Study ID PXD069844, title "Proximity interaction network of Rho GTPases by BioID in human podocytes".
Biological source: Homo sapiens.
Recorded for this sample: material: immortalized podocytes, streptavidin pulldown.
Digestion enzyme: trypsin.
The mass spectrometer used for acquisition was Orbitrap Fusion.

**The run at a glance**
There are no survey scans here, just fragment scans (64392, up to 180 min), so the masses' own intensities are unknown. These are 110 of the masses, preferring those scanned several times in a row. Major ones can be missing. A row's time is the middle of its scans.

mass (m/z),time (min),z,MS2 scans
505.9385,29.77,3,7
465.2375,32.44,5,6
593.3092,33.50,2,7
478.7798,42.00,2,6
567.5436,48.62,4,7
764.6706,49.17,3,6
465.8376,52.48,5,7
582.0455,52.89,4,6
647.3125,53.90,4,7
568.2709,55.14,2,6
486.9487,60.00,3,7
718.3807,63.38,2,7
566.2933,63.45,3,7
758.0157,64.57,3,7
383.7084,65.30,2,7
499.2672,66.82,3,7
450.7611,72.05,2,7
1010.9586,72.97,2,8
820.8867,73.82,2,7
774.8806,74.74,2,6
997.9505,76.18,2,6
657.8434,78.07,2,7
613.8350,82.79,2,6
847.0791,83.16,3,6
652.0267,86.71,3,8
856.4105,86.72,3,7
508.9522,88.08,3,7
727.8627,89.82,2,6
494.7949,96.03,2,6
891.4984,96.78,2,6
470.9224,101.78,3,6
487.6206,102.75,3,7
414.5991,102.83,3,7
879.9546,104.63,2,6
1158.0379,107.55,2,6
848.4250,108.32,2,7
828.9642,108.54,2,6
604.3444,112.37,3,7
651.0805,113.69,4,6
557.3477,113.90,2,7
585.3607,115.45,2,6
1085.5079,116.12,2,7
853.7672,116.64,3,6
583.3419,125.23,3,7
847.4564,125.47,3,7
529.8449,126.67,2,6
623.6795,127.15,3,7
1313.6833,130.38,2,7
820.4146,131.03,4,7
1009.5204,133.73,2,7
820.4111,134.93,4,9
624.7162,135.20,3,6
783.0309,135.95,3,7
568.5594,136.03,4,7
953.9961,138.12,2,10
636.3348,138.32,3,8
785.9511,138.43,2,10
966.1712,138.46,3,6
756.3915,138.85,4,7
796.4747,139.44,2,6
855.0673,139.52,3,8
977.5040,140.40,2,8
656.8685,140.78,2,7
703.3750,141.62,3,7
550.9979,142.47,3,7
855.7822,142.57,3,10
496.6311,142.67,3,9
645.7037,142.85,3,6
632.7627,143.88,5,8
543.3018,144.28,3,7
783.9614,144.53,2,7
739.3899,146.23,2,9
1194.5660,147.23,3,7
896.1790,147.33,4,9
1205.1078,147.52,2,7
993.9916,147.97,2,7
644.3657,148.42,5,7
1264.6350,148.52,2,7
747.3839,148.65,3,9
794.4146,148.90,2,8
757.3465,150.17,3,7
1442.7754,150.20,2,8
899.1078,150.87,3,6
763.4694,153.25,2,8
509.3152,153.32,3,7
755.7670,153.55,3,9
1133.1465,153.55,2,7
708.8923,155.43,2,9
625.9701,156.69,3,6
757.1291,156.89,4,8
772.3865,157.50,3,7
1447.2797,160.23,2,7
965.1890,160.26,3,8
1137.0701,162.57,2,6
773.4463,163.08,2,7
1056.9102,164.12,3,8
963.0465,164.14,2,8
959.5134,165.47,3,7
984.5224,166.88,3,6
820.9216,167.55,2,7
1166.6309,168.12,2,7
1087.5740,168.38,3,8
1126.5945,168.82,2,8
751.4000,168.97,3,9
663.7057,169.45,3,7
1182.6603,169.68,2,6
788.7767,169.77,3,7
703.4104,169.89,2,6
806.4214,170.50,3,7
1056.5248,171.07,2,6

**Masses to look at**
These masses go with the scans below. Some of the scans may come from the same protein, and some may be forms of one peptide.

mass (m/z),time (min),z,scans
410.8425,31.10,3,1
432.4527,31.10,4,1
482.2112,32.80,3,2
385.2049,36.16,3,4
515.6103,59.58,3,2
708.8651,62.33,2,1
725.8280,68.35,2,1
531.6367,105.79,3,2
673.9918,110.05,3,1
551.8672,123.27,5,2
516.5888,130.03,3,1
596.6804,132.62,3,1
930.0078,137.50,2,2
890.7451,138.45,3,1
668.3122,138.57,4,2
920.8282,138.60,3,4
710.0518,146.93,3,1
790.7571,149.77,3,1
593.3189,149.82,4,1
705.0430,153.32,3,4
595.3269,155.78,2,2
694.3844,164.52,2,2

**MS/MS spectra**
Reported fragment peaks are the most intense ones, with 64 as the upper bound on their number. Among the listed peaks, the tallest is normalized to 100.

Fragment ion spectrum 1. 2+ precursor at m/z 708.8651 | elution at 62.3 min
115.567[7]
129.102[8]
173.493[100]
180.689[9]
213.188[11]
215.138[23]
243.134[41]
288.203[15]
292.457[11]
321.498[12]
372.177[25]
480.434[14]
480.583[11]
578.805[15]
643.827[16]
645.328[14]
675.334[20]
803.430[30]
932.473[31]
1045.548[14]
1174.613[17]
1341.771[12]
Ion assignments: 288.203 y2, 675.334 y5, 803.430 y6, 932.473 y7, 1045.548 y8, 1174.613 y9, 243.134 b2, 372.177 b3, 578.805 y9-H2O²⁺, 215.138 a2
Call: LEELEKEEELR [99%]

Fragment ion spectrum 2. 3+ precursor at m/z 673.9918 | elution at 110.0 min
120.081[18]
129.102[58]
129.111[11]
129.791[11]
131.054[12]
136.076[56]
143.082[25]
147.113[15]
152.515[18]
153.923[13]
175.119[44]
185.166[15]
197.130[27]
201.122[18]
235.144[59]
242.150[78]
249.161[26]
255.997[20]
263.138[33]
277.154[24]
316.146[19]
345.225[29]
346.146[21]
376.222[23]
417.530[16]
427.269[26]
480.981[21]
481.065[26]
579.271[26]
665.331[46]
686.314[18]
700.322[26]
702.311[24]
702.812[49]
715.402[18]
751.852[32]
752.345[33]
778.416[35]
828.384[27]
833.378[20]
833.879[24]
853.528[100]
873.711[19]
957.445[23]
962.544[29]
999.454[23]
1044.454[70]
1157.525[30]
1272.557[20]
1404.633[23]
Ion assignments: 175.119 y1, 345.225 y3, 700.322 y6, 828.384 y7, 1044.454 y9, 1157.525 y10, 579.271 y10²⁺, 1272.557 y11, 702.311 y12²⁺, 751.852 y13²⁺, 833.378 y14²⁺, 143.082 b2, 242.150 b3, 346.146 internal VMD, 376.222 internal VLY, 136.076 immonium Y, 833.879 y14²⁺+i
Call: AAVLYVMDLSEQC[Carboxymethyl]GHGLR [99%]

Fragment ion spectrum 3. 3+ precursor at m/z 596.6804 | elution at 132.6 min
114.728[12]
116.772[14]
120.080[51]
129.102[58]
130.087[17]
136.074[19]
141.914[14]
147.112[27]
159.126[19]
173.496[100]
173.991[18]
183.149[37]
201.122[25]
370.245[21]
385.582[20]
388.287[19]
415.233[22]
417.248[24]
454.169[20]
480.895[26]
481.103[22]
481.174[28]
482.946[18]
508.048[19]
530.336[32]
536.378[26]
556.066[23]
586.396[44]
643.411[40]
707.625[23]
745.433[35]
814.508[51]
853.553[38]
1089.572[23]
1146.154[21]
Ion assignments: 147.112 y1, 586.396 y5, 814.508 y7, 370.245 b3, 745.433 b6, 1089.572 b9, 129.102 y1-H2O, 130.087 y1-NH3, 415.233 b7-NH3²⁺, 120.080 immonium F
Call: KIQLFDTQDLINVLK [90%]

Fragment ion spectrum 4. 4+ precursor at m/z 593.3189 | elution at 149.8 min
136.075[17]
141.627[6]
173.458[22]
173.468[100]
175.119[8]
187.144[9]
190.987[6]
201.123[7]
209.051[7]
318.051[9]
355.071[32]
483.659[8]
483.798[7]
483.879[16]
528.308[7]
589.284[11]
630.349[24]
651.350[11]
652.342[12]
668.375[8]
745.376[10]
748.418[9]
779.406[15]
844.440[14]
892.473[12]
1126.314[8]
Ion assignments: 630.349 y5, 745.376 y6, 844.440 y7, 651.350 b6, 779.406 b7, 201.123 a2, 136.075 immonium Y
Call: DIHTLAQLISAYSLVDPEK[Carboxymethyl]AK [35%] / other [65%]

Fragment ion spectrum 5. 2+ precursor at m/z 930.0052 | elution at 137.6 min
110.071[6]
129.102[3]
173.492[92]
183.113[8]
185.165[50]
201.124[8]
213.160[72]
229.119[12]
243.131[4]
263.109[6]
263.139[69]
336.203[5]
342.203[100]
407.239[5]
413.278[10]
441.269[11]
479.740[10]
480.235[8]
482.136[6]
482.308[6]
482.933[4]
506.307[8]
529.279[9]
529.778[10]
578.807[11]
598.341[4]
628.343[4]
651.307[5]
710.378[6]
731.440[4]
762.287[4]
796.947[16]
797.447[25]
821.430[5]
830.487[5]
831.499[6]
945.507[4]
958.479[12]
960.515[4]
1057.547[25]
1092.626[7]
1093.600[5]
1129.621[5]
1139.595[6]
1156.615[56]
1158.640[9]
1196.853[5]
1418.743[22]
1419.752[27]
Ion assignments: 263.139 y2, 598.341 y5, 1092.626 y11, 1418.743 y14, 213.160 b2, 342.203 b3, 441.269 b4, 185.165 a2, 413.278 a4, 201.124 internal VE-CO, 229.119 internal VE, 336.203 internal HVV, 407.239 internal GIHV, 110.071 immonium H, 1419.752 y14+i
Call: LVEVPNDGGPLGIHVVPF [75%] / other [25%]

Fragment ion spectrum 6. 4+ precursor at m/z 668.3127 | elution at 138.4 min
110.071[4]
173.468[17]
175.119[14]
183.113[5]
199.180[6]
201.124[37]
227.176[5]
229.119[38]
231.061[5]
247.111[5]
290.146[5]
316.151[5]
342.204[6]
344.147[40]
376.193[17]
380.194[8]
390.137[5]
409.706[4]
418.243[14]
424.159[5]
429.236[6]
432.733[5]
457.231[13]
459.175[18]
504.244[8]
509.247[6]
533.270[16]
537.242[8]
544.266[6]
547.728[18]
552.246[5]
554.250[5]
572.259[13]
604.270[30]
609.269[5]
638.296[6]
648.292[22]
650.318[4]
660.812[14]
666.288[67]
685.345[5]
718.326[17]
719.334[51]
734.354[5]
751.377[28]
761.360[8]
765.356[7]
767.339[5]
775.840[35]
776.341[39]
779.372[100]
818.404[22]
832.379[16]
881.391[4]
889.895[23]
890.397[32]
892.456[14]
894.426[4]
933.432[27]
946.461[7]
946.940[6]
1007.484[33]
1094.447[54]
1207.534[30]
Ion assignments: 175.119 y1, 290.146 y2, 418.243 y3, 533.270 y4, 648.292 y5, 719.334 y6, 818.404 y7, 409.706 y7²⁺, 933.432 y8, 1094.447 y9, 547.728 y9²⁺, 1207.534 y10, 604.270 y10²⁺, 660.812 y11²⁺, 718.326 y12²⁺, 775.840 y13²⁺, 832.379 y14²⁺, 889.895 y15²⁺, 380.194 b3, 552.246 b5, 609.269 b6, 666.288 b7, 779.372 b8, 892.456 b9, 1007.484 b10, 504.244 b10²⁺, 761.360 b8-H2O, 638.296 a7, 751.377 a8, 199.180 internal IL-CO, 201.124 internal LD-CO, 227.176 internal IL, 229.119 internal LD, 231.061 internal DD, 342.204 internal ILD, 344.147 internal DLD, 390.137 internal LC[Carboxymethyl]D, 457.231 internal LDLD, 459.175 internal DLDD, 110.071 immonium H, 776.341 y13²⁺+i, 890.397 y15²⁺+i
Call: LEHGDGGILDLDDILC[Carboxymethyl]DVADDKDR [99%]

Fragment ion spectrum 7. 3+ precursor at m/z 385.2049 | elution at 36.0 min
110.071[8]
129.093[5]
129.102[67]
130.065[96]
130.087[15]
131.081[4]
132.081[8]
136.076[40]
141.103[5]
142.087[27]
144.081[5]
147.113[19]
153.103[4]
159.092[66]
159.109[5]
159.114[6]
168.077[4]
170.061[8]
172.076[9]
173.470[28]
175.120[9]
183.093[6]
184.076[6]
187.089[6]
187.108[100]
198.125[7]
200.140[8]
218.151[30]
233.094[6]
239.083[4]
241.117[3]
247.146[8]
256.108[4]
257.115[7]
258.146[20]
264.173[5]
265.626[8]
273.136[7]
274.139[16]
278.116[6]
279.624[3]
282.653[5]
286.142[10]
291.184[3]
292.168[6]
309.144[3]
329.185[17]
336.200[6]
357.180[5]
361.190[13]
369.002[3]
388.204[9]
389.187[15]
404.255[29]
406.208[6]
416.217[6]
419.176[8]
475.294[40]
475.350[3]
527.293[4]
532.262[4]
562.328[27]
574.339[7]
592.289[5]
Ion assignments: 147.113 y1, 218.151 y2, 404.255 y3, 475.294 y4, 562.328 y5, 292.168 b2, 406.208 b3, 592.289 b4, 129.102 y1-H2O, 130.087 y1-NH3, 200.140 y2-H2O, 388.204 b3-H2O, 389.187 b3-NH3, 264.173 a2, 329.185 internal AK[Carboxymethyl]A, 416.217 internal SAK[Carboxymethyl]A, 136.076 immonium Y, 159.092 immonium W
Call: KYNWSAK[Carboxymethyl]AK [75%] / other [25%]

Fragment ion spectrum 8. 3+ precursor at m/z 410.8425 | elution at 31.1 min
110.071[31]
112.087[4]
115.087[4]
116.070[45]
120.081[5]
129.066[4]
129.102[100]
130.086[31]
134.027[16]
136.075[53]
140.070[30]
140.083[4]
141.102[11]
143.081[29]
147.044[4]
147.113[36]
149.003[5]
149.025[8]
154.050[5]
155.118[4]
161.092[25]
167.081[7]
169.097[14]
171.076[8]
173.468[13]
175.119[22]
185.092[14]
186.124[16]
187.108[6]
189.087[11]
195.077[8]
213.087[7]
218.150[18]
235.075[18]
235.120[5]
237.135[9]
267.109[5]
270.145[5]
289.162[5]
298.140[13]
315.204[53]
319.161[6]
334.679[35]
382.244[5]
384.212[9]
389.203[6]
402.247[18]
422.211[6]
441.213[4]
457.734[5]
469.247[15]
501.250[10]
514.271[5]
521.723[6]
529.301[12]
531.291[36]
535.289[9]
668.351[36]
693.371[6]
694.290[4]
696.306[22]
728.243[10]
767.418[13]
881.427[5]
Ion assignments: 147.113 y1, 218.150 y2, 315.204 y3, 535.289 y5, 696.306 y6, 881.427 y8, 441.213 y8²⁺, 521.723 y9²⁺, 189.087 b2, 129.102 y1-H2O, 130.086 y1-NH3, 171.076 b2-H2O, 161.092 a2, 136.075 immonium Y
Call: STC[Carboxymethyl]GKC[Carboxymethyl]GYPAK [99%]

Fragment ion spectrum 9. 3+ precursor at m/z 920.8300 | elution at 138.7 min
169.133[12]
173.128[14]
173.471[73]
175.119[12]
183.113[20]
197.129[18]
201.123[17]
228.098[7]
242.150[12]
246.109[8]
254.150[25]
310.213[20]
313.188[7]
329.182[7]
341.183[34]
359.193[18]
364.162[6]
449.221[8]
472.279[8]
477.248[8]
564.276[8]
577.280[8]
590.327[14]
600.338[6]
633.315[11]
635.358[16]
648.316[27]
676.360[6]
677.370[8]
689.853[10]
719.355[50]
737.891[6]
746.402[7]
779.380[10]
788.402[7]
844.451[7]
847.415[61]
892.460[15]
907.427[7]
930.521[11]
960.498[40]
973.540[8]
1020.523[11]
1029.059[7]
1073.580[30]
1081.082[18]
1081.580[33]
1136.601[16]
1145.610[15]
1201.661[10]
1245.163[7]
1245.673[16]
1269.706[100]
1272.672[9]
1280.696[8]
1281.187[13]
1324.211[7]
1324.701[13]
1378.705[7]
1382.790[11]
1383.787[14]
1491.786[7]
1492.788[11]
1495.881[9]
Ion assignments: 175.119 y1, 449.221 y3, 577.280 y4, 648.316 y5, 719.355 y6, 847.415 y7, 960.498 y8, 1073.580 y9, 1269.706 y11, 635.358 y11²⁺, 1382.790 y12, 1495.881 y13, 973.540 y17²⁺, 1081.082 y19²⁺, 1201.661 y21²⁺, 1245.163 y22²⁺, 1280.696 y23²⁺, 1324.211 y24²⁺, 201.123 b2, 359.193 b4, 472.279 b5, 600.338 b6, 633.315 b12²⁺, 1378.705 b13, 689.853 b13²⁺, 1491.786 b14, 746.402 b14²⁺, 844.451 b16²⁺, 1029.059 y18-NH3²⁺, 1136.601 y20-NH3²⁺, 183.113 b2-H2O, 254.150 b3-H2O, 341.183 b4-H2O, 737.891 b14-NH3²⁺, 173.128 a2, 169.133 internal PV-CO, 197.129 internal PV, 228.098 internal SAS-H2O, 242.150 internal LQ, 246.109 internal SAS, 310.213 internal LPV, 313.188 internal IQA, 329.182 internal SLQ, 364.162 internal PEH, 477.248 internal PEHL, 1081.580 y19²⁺+i, 1245.673 y22²⁺+i, 1281.187 y23²⁺+i, 1324.701 y24²⁺+i, 1383.787 y12+i, 1492.788 b14+i
Call: ISASLQSQSPEHLLPVLIQAAQLC[Carboxymethyl]R [99%]

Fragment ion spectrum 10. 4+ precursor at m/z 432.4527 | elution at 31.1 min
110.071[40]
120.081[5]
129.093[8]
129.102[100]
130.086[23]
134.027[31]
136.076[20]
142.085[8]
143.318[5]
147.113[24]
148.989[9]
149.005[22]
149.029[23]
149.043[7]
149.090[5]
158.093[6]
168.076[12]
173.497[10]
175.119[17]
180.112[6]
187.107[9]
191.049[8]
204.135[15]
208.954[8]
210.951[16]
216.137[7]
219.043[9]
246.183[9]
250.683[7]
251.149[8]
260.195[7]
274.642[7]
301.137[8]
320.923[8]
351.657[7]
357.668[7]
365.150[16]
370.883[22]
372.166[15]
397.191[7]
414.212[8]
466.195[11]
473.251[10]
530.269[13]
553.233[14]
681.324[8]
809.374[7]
Ion assignments: 147.113 y1, 204.135 y2, 365.150 y3, 466.195 y4, 553.233 y5, 681.324 y6, 809.374 y7, 530.269 y9²⁺, 219.043 b2, 129.102 y1-H2O, 130.086 y1-NH3, 187.107 y2-NH3, 134.027 a1, 191.049 a2, 372.166 internal AYH, 414.212 internal YHL, 110.071 immonium H, 136.076 immonium Y
Call: C[Carboxymethyl]GSKAYHLQKSTC[Carboxymethyl]GK [99%]

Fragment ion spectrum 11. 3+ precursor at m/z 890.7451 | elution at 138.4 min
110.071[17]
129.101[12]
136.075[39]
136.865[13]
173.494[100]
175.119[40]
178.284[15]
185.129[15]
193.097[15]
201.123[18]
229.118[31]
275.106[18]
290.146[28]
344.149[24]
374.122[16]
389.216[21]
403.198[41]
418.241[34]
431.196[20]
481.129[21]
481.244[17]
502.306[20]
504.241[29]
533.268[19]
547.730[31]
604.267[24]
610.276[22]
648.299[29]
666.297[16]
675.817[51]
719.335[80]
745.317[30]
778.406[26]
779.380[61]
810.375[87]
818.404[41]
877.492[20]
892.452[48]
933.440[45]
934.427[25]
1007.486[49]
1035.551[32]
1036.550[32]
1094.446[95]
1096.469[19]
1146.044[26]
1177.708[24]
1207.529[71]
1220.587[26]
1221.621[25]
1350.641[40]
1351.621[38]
The same neutral mass as scan 6, at another charge and at about the same time. The peaks in common include scan 6's y5, y6, y7, y8, y9, y9²⁺, y10 and y10²⁺.
Ion assignments: 175.119 y1, 290.146 y2, 418.241 y3, 533.268 y4, 648.299 y5, 719.335 y6, 818.404 y7, 933.440 y8, 1094.446 y9, 547.730 y9²⁺, 1207.529 y10, 604.267 y10²⁺, 1146.044 y21²⁺, 666.297 b7, 779.380 b8, 892.452 b9, 1007.486 b10, 504.241 b10²⁺, 1350.641 b13, 675.817 b13²⁺, 201.123 internal LD-CO, 229.118 internal LD, 275.106 internal LC[Carboxymethyl], 344.149 internal DLD, 110.071 immonium H
Call: LEHGDGGILDLDDILC[Carboxymethyl]DVADDKDR [99%]

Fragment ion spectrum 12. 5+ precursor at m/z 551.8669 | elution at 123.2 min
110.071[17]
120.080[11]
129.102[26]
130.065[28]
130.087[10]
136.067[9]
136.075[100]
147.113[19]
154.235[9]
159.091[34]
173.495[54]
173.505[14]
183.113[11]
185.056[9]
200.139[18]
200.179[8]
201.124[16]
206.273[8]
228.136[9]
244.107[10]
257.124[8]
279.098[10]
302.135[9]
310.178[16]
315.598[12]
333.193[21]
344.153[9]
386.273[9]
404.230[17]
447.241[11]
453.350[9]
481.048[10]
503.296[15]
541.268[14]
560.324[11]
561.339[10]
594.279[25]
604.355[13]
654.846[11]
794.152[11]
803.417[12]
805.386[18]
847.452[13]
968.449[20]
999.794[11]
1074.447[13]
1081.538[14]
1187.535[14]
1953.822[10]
Ion assignments: 147.113 y1, 310.178 y2, 447.241 y3, 805.386 y6, 968.449 y7, 1081.538 y8, 541.268 y8²⁺, 654.846 y10²⁺, 594.279 b5, 1187.535 b10, 129.102 y1-H2O, 130.087 y1-NH3, 201.124 a2, 110.071 immonium H, 120.080 immonium F, 136.075 immonium Y
Call: LDDIHPFYADLM[Oxidation]NILYDKDHYK [90%]

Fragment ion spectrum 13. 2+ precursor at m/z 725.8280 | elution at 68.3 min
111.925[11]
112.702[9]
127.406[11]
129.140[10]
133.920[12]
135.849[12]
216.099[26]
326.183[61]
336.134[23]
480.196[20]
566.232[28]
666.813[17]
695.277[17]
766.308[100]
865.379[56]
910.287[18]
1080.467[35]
Ion assignments: 336.134 y2, 566.232 y4, 695.277 y5, 766.308 y6, 865.379 y7, 1080.467 y9, 216.099 internal NT
Call: AGLENTVAETEC[Carboxymethyl]R [99%]

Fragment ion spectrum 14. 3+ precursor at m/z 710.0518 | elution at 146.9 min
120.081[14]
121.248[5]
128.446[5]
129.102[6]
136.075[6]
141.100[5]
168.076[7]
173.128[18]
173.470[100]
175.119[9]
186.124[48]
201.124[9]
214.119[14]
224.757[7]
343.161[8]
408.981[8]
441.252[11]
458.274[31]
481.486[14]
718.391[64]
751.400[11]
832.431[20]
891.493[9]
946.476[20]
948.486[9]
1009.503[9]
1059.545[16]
Ion assignments: 175.119 y1, 458.274 y4, 718.391 y6, 832.431 y7, 946.476 y8, 1059.545 y9, 751.400 y13²⁺, 214.119 b2, 441.252 b5, 186.124 a2, 173.128 internal IS-CO, 201.124 internal IS, 136.075 immonium Y
Call: NVGGISVIESLLNNPYPSVR [90%]

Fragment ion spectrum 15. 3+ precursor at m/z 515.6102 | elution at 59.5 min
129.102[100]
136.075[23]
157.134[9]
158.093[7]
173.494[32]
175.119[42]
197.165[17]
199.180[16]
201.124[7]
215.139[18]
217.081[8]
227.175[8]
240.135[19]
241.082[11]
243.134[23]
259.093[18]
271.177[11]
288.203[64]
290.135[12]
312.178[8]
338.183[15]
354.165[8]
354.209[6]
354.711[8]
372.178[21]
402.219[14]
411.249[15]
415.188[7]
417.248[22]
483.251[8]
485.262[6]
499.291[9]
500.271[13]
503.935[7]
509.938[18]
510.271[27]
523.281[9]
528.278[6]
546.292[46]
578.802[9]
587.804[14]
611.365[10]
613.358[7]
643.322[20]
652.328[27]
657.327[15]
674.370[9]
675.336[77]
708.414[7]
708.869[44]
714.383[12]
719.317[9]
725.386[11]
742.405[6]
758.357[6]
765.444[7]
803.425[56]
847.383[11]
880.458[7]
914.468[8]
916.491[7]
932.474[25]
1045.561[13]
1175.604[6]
Relative to scan 1, the neutral mass is about 128.09 Da heavier. The peaks in common include that scan's y2, y5, y6, y7 and y8. Shifted by that mass: that scan's b3 to 500.271 (b4 here).
Ion assignments: 175.119 y1, 288.203 y2, 417.248 y3, 546.292 y4, 675.336 y5, 803.425 y6, 402.219 y6²⁺, 932.474 y7, 1045.561 y8, 523.281 y8²⁺, 587.804 y9²⁺, 652.328 y10²⁺, 708.869 y11²⁺, 500.271 b4, 613.358 b5, 742.405 b6, 158.093 y1-NH3, 271.177 y2-NH3, 528.278 y4-H2O, 657.327 y5-H2O, 914.468 y7-H2O, 578.802 y9-H2O²⁺, 643.322 y10-H2O²⁺, 354.209 b3-NH3, 483.251 b4-NH3, 725.386 b6-NH3, 509.938 p-NH3³⁺, 215.139 internal LE-CO, 241.082 internal EE-H2O, 243.134 internal LE, 259.093 internal EE, 354.165 internal LEE-H2O, 372.178 internal LEE, 485.262 internal LEEL, 510.271 p-NH3³⁺+i
Call: KLEELEKEEELR [99%]

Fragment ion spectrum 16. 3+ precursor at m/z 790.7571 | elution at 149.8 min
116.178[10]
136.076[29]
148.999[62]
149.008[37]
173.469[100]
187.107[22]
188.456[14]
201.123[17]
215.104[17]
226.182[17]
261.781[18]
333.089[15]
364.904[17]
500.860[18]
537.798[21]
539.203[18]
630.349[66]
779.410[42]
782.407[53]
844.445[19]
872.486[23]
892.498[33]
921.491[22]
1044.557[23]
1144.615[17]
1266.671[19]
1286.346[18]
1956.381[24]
Ion assignments: 630.349 y5, 844.445 y7, 1044.557 y9, 779.410 b7, 892.498 b8, 537.798 b10-H2O²⁺, 201.123 a2, 136.076 immonium Y
Call: DIHTLAQLISAYSLVDPEK[Carboxymethyl]AK [35%] / other [65%]

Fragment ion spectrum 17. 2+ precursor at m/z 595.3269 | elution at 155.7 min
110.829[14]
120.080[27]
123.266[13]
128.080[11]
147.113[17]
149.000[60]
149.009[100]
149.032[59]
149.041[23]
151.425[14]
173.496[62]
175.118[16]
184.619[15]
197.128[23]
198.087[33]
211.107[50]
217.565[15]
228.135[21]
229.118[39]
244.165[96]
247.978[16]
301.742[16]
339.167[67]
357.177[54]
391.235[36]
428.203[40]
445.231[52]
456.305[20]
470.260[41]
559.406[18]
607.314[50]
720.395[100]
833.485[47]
Ion assignments: 147.113 y1, 244.165 y2, 391.235 y3, 607.314 y5, 720.395 y6, 833.485 y7, 229.118 b2, 357.177 b3, 470.260 b4, 211.107 b2-H2O, 339.167 b3-H2O, 120.080 immonium F
Call: [Formyl]-LSQILTDFPK [90%]

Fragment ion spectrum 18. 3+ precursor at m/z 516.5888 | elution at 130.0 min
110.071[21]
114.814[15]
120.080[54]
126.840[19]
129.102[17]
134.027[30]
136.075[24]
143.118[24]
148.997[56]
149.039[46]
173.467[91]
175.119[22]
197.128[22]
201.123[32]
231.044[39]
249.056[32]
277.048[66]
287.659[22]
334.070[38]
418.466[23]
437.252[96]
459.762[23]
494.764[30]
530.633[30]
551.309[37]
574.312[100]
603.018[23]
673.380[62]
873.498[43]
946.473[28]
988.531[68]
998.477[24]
Ion assignments: 175.119 y1, 437.252 y3, 574.312 y4, 287.659 y4²⁺, 673.380 y5, 873.498 y7, 988.531 y8, 494.764 y8²⁺, 551.309 y9²⁺, 277.048 b2, 334.070 b3, 134.027 a1, 249.056 a2, 201.123 internal SL, 110.071 immonium H, 136.075 immonium Y
Call: C[Carboxymethyl]DGLIDSLVHYVR [99%]

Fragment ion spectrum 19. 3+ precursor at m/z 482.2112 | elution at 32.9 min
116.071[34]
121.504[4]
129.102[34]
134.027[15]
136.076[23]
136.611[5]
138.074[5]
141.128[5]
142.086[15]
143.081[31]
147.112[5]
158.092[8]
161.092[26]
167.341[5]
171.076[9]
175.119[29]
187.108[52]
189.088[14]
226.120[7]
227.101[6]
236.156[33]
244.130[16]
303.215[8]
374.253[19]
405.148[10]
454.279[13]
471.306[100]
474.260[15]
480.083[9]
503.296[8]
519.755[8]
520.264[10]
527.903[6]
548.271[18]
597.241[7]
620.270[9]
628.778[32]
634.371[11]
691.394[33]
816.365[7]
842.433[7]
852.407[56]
Relative to scan 8, this peptide measures about 214.11 Da heavier. Recurring here: that scan's b2. Moved by the same mass, divided by the ion's charge: that scan's y8²⁺ to 548.271 (y9²⁺ here), y9²⁺ to 628.778 (y10²⁺ here).
Ion assignments: 175.119 y1, 303.215 y2, 374.253 y3, 471.306 y4, 236.156 y4²⁺, 634.371 y5, 691.394 y6, 852.407 y7, 519.755 y8²⁺, 548.271 y9²⁺, 628.778 y10²⁺, 189.088 b2, 158.092 y1-NH3, 454.279 y4-NH3, 620.270 y10-NH3²⁺, 171.076 b2-H2O, 161.092 a2, 244.130 internal GK[Carboxymethyl], 405.148 internal C[Carboxymethyl]GK[Carboxymethyl], 136.076 immonium Y
Call: STC[Carboxymethyl]GK[Carboxymethyl]C[Carboxymethyl]GYPAKR [75%] / other [25%]

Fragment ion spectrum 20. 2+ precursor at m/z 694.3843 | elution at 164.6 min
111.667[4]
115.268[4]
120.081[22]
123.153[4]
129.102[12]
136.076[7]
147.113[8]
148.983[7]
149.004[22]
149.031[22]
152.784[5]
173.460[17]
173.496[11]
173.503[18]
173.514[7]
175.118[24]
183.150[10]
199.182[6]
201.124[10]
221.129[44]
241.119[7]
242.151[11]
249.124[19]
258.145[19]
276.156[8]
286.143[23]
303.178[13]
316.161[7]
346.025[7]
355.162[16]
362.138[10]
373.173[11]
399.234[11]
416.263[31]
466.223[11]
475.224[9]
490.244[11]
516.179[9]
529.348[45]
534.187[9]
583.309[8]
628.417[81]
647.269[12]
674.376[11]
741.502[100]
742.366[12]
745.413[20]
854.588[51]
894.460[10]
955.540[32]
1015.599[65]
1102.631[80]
Ion assignments: 175.118 y1, 303.178 y2, 416.263 y3, 529.348 y4, 628.417 y5, 741.502 y6, 854.588 y7, 1015.599 y8, 1102.631 y9, 286.143 b3, 373.173 b4, 534.187 b5, 647.269 b6, 399.234 y3-NH3, 355.162 b4-H2O, 516.179 b5-H2O, 258.145 a3, 201.124 internal LS, 242.151 internal LQ, 362.138 internal LSC[Carboxymethyl], 475.224 internal LSC[Carboxymethyl]L
Call: DGLSC[Carboxymethyl]LIVLLQR [99%]

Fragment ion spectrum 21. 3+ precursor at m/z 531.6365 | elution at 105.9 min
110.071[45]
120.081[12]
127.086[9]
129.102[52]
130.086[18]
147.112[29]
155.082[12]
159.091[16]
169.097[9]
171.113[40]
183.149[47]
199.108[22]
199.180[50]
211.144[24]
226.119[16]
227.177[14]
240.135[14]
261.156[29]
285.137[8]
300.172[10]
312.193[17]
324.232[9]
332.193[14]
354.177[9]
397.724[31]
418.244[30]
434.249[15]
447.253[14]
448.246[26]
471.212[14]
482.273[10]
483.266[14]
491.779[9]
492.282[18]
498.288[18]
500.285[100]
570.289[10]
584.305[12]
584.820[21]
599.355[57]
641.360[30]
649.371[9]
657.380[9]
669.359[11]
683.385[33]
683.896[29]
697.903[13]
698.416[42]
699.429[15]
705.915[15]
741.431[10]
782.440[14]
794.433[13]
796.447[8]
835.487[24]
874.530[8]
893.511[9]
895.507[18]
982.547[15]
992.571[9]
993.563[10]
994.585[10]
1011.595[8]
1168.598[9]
Ion assignments: 147.112 y1, 261.156 y2, 332.193 y3, 500.285 y5, 599.355 y6, 698.416 y7, 835.487 y8, 418.244 y8²⁺, 982.547 y9, 491.779 y9²⁺, 584.820 y10²⁺, 641.360 y11²⁺, 697.903 y12²⁺, 199.108 b2, 312.193 b3, 448.246 b7²⁺, 129.102 y1-H2O, 130.086 y1-NH3, 171.113 a2, 169.097 internal PA, 183.149 internal PI-CO, 199.180 internal II-CO, 211.144 internal PI, 227.177 internal II, 240.135 internal PAA, 285.137 internal FH, 300.172 internal IW, 324.232 internal PII, 354.177 internal PAAN, 471.212 internal WFH, 657.380 internal PIIWF, 794.433 internal PIIWFH, 110.071 immonium H, 120.081 immonium F, 159.091 immonium W
Call: TPIIWFHVVPAANK [99%]

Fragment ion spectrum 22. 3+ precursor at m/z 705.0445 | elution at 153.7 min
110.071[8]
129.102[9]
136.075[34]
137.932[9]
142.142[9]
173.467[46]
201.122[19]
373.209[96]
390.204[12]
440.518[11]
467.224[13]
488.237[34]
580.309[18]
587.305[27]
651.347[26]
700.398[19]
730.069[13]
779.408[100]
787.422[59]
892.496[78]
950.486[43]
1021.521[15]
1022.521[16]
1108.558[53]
Ion assignments: 373.209 y3, 488.237 y4, 587.305 y5, 787.422 y7, 950.486 y8, 1021.521 y9, 1108.558 y10, 467.224 b4, 580.309 b5, 651.347 b6, 779.408 b7, 390.204 b7²⁺, 892.496 b8, 129.102 y1-H2O, 201.122 a2, 110.071 immonium H, 136.075 immonium Y, 1022.521 y9+i
Call: DIHTLAQLISAYSLVDPEK [99%]

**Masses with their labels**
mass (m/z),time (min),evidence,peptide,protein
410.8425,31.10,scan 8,STC[Carboxymethyl]GKC[Carboxymethyl]GYPAK,RPL37
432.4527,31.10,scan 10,C[Carboxymethyl]GSKAYHLQKSTC[Carboxymethyl]GK,RPL37
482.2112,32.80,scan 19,STC[Carboxymethyl]GK[Carboxymethyl]C[Carboxymethyl]GYPAKR (uncertain),"RPL37, if the peptide is right"
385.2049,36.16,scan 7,KYNWSAK[Carboxymethyl]AK (uncertain),"RPL37, if the peptide is right"
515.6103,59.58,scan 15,KLEELEKEEELR,GTPBP4
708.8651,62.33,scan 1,LEELEKEEELR,GTPBP4
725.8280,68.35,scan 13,AGLENTVAETEC[Carboxymethyl]R,"KRT13 (or a close relative), a contaminant"
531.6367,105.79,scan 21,TPIIWFHVVPAANK,PARD3
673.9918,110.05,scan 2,AAVLYVMDLSEQC[Carboxymethyl]GHGLR,GTPBP4
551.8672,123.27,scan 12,LDDIHPFYADLM[Oxidation]NILYDKDHYK,GTPBP4
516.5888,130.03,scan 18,C[Carboxymethyl]DGLIDSLVHYVR,PKP2
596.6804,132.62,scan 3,KIQLFDTQDLINVLK,FASTKD5
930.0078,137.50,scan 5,LVEVPNDGGPLGIHVVPF (uncertain),"PARD3, if the peptide is right"
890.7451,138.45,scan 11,LEHGDGGILDLDDILC[Carboxymethyl]DVADDKDR,PARD3
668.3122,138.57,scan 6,LEHGDGGILDLDDILC[Carboxymethyl]DVADDKDR,PARD3
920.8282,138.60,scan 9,ISASLQSQSPEHLLPVLIQAAQLC[Carboxymethyl]R,SRP72
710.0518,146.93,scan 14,NVGGISVIESLLNNPYPSVR,ARMCX4
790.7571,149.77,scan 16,DIHTLAQLISAYSLVDPEK[Carboxymethyl]AK (only a guess),"SRP72, if the peptide is right"
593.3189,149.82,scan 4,DIHTLAQLISAYSLVDPEK[Carboxymethyl]AK (only a guess),"SRP72, if the peptide is right"
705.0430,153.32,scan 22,DIHTLAQLISAYSLVDPEK,SRP72
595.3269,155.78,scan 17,[Formyl]-LSQILTDFPK,GTPBP4
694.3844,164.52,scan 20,DGLSC[Carboxymethyl]LIVLLQR,HEATR1

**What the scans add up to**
- Scans 1, 2, 12, 15 and 17: 5 peptides of GTP-binding protein 4 (GTPBP4, Q9BZE4). These scans cover residues 62-93, 249-266 and 449-460 of its 634 residues.
- Scans 6, 11 and 21: 2 peptides of Partitioning defective 3 homolog (PARD3, Q8TEW0). These scans cover residues 51-74 and 350-363 of its 1356 residues. Scan 5 may belong here too.
- Scans 8 and 10: 2 peptides of Large ribosomal subunit protein eL37 (RPL37, P61927). These scans cover residues 22-42 of its 97 residues. Scans 7 and 19 may belong here too.
- Scans 9 and 22: 2 peptides of Signal recognition particle subunit SRP72 (SRP72, O76094). These scans cover residues 326-350 and 480-498 of its 671 residues. Scans 4 and 16 may belong here too.